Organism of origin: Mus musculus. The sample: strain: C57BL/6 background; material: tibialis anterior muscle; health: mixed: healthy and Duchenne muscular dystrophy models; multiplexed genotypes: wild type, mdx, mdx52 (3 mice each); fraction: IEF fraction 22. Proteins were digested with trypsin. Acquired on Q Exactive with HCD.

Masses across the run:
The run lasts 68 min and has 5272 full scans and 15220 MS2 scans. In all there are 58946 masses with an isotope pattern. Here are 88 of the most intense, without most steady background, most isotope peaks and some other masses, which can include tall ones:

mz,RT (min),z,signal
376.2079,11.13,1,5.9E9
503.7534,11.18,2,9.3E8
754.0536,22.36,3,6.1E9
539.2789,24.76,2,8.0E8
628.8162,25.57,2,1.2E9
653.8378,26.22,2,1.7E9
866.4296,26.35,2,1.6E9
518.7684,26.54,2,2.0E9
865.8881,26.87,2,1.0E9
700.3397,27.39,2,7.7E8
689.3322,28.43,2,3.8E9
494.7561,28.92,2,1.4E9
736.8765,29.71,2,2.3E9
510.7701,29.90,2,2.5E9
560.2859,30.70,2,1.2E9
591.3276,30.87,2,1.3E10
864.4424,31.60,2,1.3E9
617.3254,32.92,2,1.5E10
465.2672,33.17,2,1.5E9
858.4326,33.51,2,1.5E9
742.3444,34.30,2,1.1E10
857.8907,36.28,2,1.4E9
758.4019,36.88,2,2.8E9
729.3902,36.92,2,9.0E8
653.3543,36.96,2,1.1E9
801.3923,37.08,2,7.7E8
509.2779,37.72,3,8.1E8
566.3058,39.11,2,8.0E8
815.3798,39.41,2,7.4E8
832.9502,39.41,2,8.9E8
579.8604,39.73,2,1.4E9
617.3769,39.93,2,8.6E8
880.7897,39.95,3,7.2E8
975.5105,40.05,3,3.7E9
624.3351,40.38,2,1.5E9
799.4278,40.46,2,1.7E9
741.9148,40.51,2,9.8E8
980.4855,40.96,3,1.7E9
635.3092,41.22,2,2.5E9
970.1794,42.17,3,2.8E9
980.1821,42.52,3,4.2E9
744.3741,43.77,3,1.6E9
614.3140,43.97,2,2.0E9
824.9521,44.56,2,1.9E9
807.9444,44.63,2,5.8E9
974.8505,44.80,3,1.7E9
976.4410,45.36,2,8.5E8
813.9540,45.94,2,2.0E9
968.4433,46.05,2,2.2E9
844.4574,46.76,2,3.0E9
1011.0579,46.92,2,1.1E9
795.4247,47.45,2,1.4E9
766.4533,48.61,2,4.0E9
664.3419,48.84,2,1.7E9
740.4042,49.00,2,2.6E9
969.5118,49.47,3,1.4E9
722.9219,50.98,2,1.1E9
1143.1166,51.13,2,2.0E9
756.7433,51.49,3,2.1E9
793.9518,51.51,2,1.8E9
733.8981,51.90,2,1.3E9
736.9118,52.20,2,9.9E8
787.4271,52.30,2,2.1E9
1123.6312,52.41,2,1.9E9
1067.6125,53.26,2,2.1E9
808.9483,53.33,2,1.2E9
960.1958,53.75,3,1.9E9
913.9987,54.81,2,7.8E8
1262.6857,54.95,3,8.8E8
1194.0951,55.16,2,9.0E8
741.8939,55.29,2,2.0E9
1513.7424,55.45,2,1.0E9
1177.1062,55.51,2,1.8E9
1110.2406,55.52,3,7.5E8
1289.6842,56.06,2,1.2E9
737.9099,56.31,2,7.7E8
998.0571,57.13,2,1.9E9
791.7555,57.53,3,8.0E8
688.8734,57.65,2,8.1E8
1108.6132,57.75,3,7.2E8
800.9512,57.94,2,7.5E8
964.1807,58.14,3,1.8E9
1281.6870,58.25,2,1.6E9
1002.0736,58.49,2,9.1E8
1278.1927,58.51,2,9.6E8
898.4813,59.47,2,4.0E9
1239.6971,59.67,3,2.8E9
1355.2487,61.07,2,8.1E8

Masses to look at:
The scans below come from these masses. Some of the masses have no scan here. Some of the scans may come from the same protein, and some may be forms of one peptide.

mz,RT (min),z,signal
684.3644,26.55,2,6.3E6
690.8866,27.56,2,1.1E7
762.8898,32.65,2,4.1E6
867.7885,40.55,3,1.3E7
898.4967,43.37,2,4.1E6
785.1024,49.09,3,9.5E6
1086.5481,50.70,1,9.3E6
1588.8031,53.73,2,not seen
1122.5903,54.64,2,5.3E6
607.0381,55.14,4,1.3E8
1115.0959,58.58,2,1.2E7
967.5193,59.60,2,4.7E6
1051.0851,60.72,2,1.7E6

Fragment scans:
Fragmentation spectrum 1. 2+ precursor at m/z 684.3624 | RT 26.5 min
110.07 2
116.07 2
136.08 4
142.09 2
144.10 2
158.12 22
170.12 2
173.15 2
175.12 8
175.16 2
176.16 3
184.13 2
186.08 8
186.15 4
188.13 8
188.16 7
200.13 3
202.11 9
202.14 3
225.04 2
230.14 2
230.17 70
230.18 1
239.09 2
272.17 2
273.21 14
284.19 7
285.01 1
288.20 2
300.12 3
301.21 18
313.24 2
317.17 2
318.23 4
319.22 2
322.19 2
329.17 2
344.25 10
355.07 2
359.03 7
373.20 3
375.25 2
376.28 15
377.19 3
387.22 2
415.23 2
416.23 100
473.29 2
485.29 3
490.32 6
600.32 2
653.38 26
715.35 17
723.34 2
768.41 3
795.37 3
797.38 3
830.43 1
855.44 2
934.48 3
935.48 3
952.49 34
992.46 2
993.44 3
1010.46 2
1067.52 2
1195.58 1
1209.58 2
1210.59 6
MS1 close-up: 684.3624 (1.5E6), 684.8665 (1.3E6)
Marked peaks: immonium Y at 136.08, cleaved tag at 230.17, a1 at 273.21, int(DPS) at 300.12, b1 at 301.21, y1 at 376.28, b2 at 416.23, y2-NH3 at 473.29, y2 at 490.32, b4 at 600.32, y3 at 653.38, b5 at 715.35, y4 at 768.41, y5 at 855.44, y6-H2O at 934.48, y6-NH3 at 935.48, y6 at 952.49, b7 at 992.46, y7 at 1067.52
ID: (+229.16)-ADPSDYNK(+229.16) - 99%
From: Aconitate hydratase, mitochondrial (Aco2, Q99KI0)

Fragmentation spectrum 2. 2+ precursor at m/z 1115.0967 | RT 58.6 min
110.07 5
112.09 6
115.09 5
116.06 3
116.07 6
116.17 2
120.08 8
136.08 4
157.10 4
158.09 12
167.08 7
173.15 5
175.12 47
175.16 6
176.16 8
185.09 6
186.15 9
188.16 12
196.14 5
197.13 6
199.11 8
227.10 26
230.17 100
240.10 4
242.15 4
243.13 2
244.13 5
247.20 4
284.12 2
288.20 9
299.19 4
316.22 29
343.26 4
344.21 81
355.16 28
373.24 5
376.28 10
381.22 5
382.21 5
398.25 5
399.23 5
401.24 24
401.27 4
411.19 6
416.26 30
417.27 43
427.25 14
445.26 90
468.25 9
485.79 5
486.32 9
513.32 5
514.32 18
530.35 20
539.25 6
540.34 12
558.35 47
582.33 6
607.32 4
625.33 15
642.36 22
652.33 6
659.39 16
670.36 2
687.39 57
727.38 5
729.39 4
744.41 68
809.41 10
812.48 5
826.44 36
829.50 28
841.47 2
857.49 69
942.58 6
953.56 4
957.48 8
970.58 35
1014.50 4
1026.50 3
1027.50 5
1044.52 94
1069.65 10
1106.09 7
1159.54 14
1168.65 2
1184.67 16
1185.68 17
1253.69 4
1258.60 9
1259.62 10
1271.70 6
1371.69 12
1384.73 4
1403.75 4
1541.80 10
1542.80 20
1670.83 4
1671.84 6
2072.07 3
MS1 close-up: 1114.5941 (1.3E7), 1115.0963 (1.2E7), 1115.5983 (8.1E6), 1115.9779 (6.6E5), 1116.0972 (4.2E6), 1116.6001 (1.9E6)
Marked peaks: immonium R-NH3 at 112.09, int(PS-CO) at 157.10, y1-NH3 at 158.09, int(PS-H2O) at 167.08, y1 at 175.12, int(PS) at 185.09, int(PE-CO) at 199.11, int(PE) at 227.10, cleaved tag at 230.17, int(QL) at 242.15, int(LE) at 243.13, y2 at 288.20, a1 at 316.22, b1 at 344.21, int(PEQ) at 355.16, y3-H2O at 398.25, y3-NH3 at 399.23, int(PSPE) at 411.19, y3 at 416.26, a2 at 417.27, b2-H2O at 427.25, b2 at 445.26, int(PEQL) at 468.25, a3 at 530.35, int(PSPEQ) at 539.25, b3-H2O at 540.34, b3 at 558.35, y5-NH3 at 625.33, y5 at 642.36, int(PSPEQL) at 652.33, a4 at 659.39, b4-NH3 at 670.36, b4 at 687.39, b5-NH3 at 727.38, y6 at 729.39, b5 at 744.41, y7-NH3 at 809.41, y7 at 826.44, a6 at 829.50, b6 at 857.49, a7 at 942.58, b7-NH3 at 953.56, y8 at 957.48, b7 at 970.58, y9-H2O at 1026.50, y9-H2O 13C at 1027.50, y9 at 1044.52, b8 at 1069.65, p-NH3++ at 1106.09, y10 at 1159.54, b9 at 1184.67, b9 13C at 1185.68, b10-H2O at 1253.69, y11 at 1258.60, y11 13C at 1259.62, b10 at 1271.70, y12 at 1371.69, b11-H2O at 1384.73, y14 at 1541.80, y14 13C at 1542.80, y15 at 1670.83, y15 13C at 1671.84
ID: (+229.16)-NTLEGLLVDSMPSPEQLR via the M+1 peak - 99%
From: 1-phosphatidylinositol 4,5-bisphosphate phosphodiesterase delta-4 (Plcd4, Q8K3R3)

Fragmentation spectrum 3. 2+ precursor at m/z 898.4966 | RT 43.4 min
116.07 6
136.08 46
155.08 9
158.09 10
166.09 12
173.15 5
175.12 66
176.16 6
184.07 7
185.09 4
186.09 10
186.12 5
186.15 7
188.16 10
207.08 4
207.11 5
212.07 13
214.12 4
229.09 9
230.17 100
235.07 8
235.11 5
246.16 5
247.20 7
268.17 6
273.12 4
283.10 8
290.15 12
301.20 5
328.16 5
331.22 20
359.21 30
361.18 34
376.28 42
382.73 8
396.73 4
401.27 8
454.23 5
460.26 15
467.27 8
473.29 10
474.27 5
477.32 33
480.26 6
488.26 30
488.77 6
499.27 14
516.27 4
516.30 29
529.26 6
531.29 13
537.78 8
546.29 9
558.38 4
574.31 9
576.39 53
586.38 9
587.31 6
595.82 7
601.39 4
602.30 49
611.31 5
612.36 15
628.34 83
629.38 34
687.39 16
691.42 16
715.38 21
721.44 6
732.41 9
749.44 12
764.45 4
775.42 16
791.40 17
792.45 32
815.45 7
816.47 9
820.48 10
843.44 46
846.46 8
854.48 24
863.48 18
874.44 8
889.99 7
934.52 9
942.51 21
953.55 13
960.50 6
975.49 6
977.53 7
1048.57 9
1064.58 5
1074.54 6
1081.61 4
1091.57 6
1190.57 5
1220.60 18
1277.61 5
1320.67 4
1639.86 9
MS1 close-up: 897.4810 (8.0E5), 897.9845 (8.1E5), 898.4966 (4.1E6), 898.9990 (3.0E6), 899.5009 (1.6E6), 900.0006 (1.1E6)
Marked peaks: immonium Y at 136.08, cleaved tag at 230.17, a1 at 331.22, b1 at 359.21, y1 at 376.28, a2 at 460.26, y2 at 477.32, b2 at 488.26, y3-H2O at 558.38, y3 at 576.39, b3 at 602.30, a4 at 687.39, y4 at 691.42, b4 at 715.38, a5 at 815.45, b5 at 843.44, y5 at 854.48, p-NH3++ at 889.99, b6 at 942.51, y6 at 953.55, y7-NH3 at 1064.58, y7 at 1081.61, b8 at 1220.60
ID: (+229.16)-EENLQVYN(+0.98)VTK(+229.16) - 99%
From: Triadin (Trdn, E9Q9K5)

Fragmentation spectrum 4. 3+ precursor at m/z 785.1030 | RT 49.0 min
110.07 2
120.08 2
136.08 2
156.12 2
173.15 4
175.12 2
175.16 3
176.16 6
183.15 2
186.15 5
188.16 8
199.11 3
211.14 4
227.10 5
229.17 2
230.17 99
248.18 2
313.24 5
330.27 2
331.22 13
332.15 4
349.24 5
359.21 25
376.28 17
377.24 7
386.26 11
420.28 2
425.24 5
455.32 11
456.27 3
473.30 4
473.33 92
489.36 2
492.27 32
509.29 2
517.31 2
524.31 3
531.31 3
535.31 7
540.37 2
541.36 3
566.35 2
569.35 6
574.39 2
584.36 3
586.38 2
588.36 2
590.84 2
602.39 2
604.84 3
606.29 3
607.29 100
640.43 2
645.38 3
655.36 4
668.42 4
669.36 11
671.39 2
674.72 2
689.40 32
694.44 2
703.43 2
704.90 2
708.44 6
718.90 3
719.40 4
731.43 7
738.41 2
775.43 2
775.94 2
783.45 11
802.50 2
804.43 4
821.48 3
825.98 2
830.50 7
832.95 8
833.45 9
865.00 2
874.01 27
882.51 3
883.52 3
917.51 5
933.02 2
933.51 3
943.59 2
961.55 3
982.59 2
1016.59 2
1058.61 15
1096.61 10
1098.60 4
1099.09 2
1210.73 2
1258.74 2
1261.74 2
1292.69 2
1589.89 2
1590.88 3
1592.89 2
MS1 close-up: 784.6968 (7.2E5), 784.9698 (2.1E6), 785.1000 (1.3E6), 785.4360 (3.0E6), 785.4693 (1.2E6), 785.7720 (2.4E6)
Marked peaks: immonium F at 120.08, cleaved tag at 230.17, y3 at 332.15, a1 at 349.24, b1 at 377.24, b2 at 492.27, b5++ at 531.31, int(K(+229.16)PQ(+0.98)) at 584.36, int(IDK(+229.16)) at 586.38, int(PK(+229.16)F) at 602.39, b6++ at 604.84, b3 at 607.29, b7++ at 669.36, y4-H2O at 671.39, y4 at 689.40, b8++ at 718.90, b8++ 13C at 719.40, int(PK(+229.16)FE) at 731.43, b9++ at 775.43, b9++ 13C at 775.94, y5 at 804.43, int(PK(+229.16)FEV) at 830.50, b10++ at 832.95, b10++ 13C at 833.45, y11-H2O++ at 865.00, y11++ at 874.01, y6 at 917.51, int(PK(+229.16)FEVI) at 943.59, y7 at 1016.59, y9 at 1292.69
ID: (+229.16)-FDDPK(+229.16)FEVIDK(+229.16)PQ(+0.98)S - 95%
From: ATP synthase peripheral stalk subunit F6, mitochondrial (Atp5pf, P97450)

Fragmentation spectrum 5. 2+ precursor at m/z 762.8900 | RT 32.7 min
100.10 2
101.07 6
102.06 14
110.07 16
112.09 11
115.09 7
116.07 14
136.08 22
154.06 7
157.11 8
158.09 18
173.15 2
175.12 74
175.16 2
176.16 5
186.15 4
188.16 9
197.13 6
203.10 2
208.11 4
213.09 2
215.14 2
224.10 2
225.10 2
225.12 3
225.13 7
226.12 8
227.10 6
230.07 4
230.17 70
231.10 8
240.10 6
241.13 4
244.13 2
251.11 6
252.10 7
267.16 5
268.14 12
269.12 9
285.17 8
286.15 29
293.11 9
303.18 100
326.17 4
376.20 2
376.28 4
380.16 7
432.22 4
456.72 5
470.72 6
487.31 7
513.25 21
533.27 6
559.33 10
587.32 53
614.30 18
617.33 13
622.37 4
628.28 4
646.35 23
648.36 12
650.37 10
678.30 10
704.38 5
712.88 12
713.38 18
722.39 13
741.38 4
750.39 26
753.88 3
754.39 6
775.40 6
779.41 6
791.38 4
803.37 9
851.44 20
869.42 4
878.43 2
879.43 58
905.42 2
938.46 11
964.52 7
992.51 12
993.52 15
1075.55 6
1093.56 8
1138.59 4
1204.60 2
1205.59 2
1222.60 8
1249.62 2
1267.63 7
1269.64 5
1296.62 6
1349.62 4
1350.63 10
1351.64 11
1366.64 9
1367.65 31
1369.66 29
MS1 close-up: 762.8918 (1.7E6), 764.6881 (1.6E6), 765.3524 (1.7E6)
Marked peaks: immonium Q at 101.07, immonium E at 102.06, immonium R-NH3 at 112.09, immonium Y at 136.08, y1-H2O at 157.11, y1-NH3 at 158.09, y1 at 175.12, int(IT-H2O) at 197.13, int(TE-CO) at 203.10, int(TE-H2O) at 213.09, int(IT) at 215.14, cleaved tag at 230.17, int(TE) at 231.10, y2-H2O at 285.17, y2-NH3 at 286.15, int(YE) at 293.11, y2 at 303.18, y3 at 432.22, y4 at 533.27, a2 at 559.33, b2 at 587.32, y5 at 646.35, a3 at 722.39, b3 at 750.39, y6 at 775.40, a4 at 851.44, b4 at 879.43, y7 at 938.46, a5 at 964.52, b5 at 992.51, b5 13C at 993.52, b6-H2O at 1075.55, b6 at 1093.56, b7-H2O at 1204.60, b7-H2O 13C at 1205.59, b7 at 1222.60
ID: (+229.16)-EK(+100.02)YEITEQR - 90%
From: Large ribosomal subunit protein eL6 (Rpl6, P47911)

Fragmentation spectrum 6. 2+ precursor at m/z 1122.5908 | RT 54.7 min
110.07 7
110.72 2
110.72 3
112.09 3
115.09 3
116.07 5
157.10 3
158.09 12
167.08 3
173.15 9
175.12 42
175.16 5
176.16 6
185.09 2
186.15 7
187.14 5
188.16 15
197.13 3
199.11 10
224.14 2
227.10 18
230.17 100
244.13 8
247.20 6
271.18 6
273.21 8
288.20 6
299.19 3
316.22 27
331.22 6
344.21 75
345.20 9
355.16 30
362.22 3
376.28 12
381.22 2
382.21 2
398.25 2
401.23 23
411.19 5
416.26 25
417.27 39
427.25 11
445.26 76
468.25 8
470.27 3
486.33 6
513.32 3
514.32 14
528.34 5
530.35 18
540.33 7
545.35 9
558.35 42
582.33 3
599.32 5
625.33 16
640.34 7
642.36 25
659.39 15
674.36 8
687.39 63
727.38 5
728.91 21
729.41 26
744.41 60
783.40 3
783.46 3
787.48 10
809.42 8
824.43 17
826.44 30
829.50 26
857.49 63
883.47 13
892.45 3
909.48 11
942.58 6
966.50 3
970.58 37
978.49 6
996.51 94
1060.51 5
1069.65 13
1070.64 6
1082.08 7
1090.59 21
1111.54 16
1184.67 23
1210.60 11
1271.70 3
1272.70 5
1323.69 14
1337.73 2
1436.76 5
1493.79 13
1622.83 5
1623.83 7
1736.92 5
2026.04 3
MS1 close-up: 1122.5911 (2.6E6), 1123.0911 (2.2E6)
Marked peaks: immonium R-NH3 at 112.09, int(PS-CO) at 157.10, y1-NH3 at 158.09, int(PS-H2O) at 167.08, y1 at 175.12, int(PS) at 185.09, int(PE-CO) at 199.11, int(PE) at 227.10, cleaved tag at 230.17, y2-NH3 at 271.18, y2 at 288.20, a1 at 316.22, b1 at 344.21, int(PEQ) at 355.16, y3-H2O at 398.25, int(PSPE) at 411.19, y3 at 416.26, a2 at 417.27, b2-H2O at 427.25, b2 at 445.26, int(PEQL) at 468.25, a3 at 530.35, b3-H2O at 540.33, b3 at 558.35, y5-NH3 at 625.33, y5 at 642.36, a4 at 659.39, b4 at 687.39, b5-NH3 at 727.38, b5 at 744.41, y7-NH3 at 809.42, y7 at 826.44, a6 at 829.50, b6 at 857.49, y8-CH4SO at 909.48, a7 at 942.58, b7 at 970.58, y9-CH4SO at 996.51, y9 at 1060.51, b8 at 1069.65, p-CH4SO++ at 1090.59, y10-CH4SO at 1111.54, b9 at 1184.67, y11-CH4SO at 1210.60, b10 at 1271.70, y12-CH4SO at 1323.69, y14-CH4SO at 1493.79, y15-CH4SO at 1622.83, y15-CH4SO 13C at 1623.83
ID: (+229.16)-NTLEGLLVDSM(+15.99)PSPEQLR - 99%
From: 1-phosphatidylinositol 4,5-bisphosphate phosphodiesterase delta-4 (Plcd4, Q8K3R3)

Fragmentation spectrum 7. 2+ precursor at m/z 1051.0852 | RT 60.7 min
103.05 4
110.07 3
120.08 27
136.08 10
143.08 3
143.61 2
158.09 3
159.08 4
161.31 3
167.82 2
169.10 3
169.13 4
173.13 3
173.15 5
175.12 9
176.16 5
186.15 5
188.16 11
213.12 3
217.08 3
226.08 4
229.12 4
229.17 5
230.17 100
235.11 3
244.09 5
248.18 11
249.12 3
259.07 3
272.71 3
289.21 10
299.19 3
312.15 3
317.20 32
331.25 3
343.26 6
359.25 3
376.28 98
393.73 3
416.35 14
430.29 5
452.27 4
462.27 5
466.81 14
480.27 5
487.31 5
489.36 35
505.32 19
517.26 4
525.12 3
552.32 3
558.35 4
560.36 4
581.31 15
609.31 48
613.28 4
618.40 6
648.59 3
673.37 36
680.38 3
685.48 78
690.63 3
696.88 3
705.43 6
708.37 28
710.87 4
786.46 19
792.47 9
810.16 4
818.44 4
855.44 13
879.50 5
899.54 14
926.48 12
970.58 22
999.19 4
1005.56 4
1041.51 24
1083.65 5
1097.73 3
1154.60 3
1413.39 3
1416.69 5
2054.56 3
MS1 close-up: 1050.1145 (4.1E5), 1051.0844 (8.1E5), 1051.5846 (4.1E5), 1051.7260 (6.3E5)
Marked peaks: immonium F at 120.08, immonium Y at 136.08, int(EV) at 229.12, cleaved tag at 230.17, a1 at 289.21, int(DPV) at 312.15, b1 at 317.20, y1-NH3 at 359.25, y1 at 376.28, a2 at 452.27, b2 at 480.27, y2 at 489.36, a3 at 581.31, b3 at 609.31, a4 at 680.38, y4 at 685.48, b4 at 708.37, b5 at 855.44, b6 at 926.48, b7 at 1041.51, b8 at 1154.60, b10 at 1416.69
ID: (+229.16)-SYEVFADLFDPVIK(+229.16) - 99%
From: Creatine kinase S-type, mitochondrial (Ckmt2, Q6P8J7)

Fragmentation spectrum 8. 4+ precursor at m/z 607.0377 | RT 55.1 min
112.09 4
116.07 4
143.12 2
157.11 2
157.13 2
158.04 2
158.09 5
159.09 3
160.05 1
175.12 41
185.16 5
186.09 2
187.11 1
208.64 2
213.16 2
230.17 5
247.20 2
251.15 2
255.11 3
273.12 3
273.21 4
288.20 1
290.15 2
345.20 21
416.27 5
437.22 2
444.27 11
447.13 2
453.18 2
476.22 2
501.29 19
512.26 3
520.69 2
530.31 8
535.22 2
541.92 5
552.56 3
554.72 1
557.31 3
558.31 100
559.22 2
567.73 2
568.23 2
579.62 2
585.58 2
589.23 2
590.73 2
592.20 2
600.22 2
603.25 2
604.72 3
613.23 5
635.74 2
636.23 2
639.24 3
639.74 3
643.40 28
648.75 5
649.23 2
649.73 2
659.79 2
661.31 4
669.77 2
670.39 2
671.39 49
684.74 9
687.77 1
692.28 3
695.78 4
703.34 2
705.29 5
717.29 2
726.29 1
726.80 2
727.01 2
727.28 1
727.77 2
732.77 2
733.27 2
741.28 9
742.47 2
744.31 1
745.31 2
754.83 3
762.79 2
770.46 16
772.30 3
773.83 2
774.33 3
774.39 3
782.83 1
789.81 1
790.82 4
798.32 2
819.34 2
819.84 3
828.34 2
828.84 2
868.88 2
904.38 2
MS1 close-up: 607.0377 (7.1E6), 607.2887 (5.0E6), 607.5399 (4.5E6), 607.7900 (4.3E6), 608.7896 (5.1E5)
Marked peaks: no assignments
ID: no peptide assigned

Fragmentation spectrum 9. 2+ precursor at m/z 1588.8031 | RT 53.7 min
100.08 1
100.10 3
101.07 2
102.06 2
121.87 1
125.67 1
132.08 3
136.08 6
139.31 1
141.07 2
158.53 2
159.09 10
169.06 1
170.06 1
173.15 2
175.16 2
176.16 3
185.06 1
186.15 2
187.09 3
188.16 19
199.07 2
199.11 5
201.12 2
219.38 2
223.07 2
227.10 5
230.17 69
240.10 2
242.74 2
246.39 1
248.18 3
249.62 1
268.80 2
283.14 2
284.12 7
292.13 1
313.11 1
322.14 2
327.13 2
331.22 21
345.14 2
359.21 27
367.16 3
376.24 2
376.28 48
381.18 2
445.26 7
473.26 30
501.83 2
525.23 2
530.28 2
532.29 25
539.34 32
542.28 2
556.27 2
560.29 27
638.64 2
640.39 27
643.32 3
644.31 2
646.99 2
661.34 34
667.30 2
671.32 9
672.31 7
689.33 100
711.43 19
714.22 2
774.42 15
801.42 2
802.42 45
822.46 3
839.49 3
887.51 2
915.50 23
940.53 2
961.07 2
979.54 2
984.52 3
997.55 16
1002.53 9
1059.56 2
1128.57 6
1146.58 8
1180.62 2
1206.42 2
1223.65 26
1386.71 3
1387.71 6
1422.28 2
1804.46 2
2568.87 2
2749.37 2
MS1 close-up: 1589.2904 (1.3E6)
Marked peaks: immonium Q at 101.07, immonium E at 102.06, immonium Y at 136.08, immonium W at 159.09, int(PE-CO) at 199.11, int(LS) at 201.12, int(PE) at 227.10, cleaved tag at 230.17, int(PEG) at 284.12, int(SEQ-H2O) at 327.13, a1 at 331.22, int(SEQ) at 345.14, b1 at 359.21, y1 at 376.28, a2 at 445.26, b2 at 473.26, a3 at 532.29, y2 at 539.34, b3-H2O at 542.28, b3 at 560.29, y3 at 640.39, a4 at 661.34, b4-H2O at 671.32, b4-NH3 at 672.31, b4 at 689.33, y4 at 711.43, a5 at 774.42, b5 at 802.42, y5-NH3 at 822.46, y5 at 839.49, a6 at 887.51, b6 at 915.50, y6 at 940.53, y7-H2O at 979.54, b7-H2O at 984.52, y7 at 997.55, b7 at 1002.53, b8 at 1059.56, b9-H2O at 1128.57, b9 at 1146.58, y9 at 1223.65, y10 at 1386.71, y10 13C at 1387.71
ID: (+229.16)-ENSEILSGSWSEQLYPEGTQATYK(+229.16) via the M+1 peak - 99%
From: Complement factor H (Cfh, P06909)

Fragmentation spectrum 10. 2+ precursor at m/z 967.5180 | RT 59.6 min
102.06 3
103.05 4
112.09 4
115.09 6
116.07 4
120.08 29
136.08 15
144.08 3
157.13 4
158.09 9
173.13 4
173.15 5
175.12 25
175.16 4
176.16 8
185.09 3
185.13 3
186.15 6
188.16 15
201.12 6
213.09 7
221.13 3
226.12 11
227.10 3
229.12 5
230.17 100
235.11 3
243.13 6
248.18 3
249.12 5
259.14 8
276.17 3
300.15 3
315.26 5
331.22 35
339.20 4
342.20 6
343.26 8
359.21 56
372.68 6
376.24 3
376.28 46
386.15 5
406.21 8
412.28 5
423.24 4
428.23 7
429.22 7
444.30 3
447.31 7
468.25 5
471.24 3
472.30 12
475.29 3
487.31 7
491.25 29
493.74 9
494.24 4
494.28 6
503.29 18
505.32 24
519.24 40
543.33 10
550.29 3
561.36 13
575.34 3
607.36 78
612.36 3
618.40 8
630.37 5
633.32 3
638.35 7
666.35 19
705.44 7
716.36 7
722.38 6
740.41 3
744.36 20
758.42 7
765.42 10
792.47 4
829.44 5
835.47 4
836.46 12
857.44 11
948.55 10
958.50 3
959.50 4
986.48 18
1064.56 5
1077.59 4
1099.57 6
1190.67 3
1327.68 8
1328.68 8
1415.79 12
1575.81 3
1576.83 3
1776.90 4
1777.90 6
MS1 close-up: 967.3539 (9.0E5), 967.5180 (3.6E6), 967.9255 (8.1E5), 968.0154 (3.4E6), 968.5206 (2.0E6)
Marked peaks: immonium E at 102.06, immonium R-NH3 at 112.09, immonium F at 120.08, int(LA-CO) at 157.13, y1-NH3 at 158.09, y1 at 175.12, int(LA) at 185.13, int(LD-CO) at 201.12, int(FT-CO) at 221.13, int(PQ) at 226.12, int(LD) at 229.12, cleaved tag at 230.17, int(LE) at 243.13, int(FT) at 249.12, y2-NH3 at 259.14, y2 at 276.17, int(DLA) at 300.15, a1 at 331.22, int(PQL) at 339.20, int(LLD) at 342.20, b1 at 359.21, int(C(+57.02)PQ) at 386.15, y3-NH3 at 406.21, y3 at 423.24, int(PQLE) at 468.25, int(ELLD) at 471.24, a2 at 491.25, y4 at 494.28, b2 at 519.24, y5 at 607.36, a4 at 716.36, y6 at 722.38, b4 at 744.36, a5 at 829.44, y7 at 835.47, b5 at 857.44, y8 at 948.55, b6 at 986.48, y9 at 1077.59, b7 at 1099.57, y10 at 1190.67, b9 at 1327.68, b9 13C at 1328.68, y12 at 1415.79
ID: (+229.16)-EC(+57.02)PQLELLDLAFTR - 99%
From: CD180 antigen (Cd180, Q62192)

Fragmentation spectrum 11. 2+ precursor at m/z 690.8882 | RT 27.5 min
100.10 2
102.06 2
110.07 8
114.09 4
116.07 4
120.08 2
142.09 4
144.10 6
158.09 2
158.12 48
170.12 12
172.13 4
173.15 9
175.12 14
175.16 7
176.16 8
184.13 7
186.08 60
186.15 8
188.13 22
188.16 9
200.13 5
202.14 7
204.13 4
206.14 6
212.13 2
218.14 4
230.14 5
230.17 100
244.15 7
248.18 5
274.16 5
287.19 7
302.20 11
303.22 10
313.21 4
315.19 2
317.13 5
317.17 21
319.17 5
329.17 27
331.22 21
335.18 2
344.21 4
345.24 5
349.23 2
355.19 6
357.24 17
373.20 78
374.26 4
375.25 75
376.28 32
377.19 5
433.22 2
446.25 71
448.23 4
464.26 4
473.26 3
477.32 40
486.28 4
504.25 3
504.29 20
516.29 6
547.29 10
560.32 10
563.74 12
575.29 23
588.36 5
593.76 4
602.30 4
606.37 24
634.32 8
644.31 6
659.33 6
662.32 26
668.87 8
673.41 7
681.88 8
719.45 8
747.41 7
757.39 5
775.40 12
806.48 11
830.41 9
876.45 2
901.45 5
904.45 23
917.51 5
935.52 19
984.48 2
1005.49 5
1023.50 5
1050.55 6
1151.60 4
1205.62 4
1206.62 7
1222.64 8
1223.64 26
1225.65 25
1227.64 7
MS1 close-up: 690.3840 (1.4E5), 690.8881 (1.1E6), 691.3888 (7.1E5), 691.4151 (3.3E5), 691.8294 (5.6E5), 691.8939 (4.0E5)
Marked peaks: immonium E at 102.06, cleaved tag at 230.17, a1 at 303.22, b1 at 331.22, y1 at 376.28, b2 at 446.25, y2 at 477.32, a3 at 547.29, b3 at 575.29, y3-H2O at 588.36, y3 at 606.37, a4 at 634.32, b4-H2O at 644.31, b4 at 662.32, p-H2O++ at 681.88, y4 at 719.45, a5 at 747.41, b5-H2O at 757.39, b5 at 775.40, y5 at 806.48, a6 at 876.45, b6 at 904.45, y6-H2O at 917.51, y6 at 935.52, b7 at 1005.49, y7 at 1050.55
ID: (+229.16)-TDESIETK(+229.16) - 99%
From: Succinate dehydrogenase assembly factor 2, mitochondrial (Sdhaf2, Q8C6I2)

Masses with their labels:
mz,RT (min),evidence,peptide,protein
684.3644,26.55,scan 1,(+229.16)-ADPSDYNK(+229.16),Aco2
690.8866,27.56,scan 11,(+229.16)-TDESIETK(+229.16),Sdhaf2
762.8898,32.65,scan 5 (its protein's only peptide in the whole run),(+229.16)-EK(+100.02)YEITEQR,Rpl6 (rests on one peptide)
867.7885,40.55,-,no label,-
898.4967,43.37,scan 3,(+229.16)-EENLQVYN(+0.98)VTK(+229.16),Trdn
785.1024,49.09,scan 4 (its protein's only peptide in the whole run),(+229.16)-FDDPK(+229.16)FEVIDK(+229.16)PQ(+0.98)S,Atp5pf (rests on one peptide)
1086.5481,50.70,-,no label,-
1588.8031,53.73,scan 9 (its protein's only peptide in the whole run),(+229.16)-ENSEILSGSWSEQLYPEGTQATYK(+229.16) via the M+1 peak,Cfh (rests on one peptide)
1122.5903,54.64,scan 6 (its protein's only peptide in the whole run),(+229.16)-NTLEGLLVDSM(+15.99)PSPEQLR,Plcd4 (rests on one peptide)
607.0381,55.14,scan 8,no label,-
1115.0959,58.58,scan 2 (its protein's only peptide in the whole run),(+229.16)-NTLEGLLVDSMPSPEQLR via the M+1 peak,Plcd4 (rests on one peptide)
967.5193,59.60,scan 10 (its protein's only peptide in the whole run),(+229.16)-EC(+57.02)PQLELLDLAFTR,Cd180 (rests on one peptide)
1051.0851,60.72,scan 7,(+229.16)-SYEVFADLFDPVIK(+229.16),Ckmt2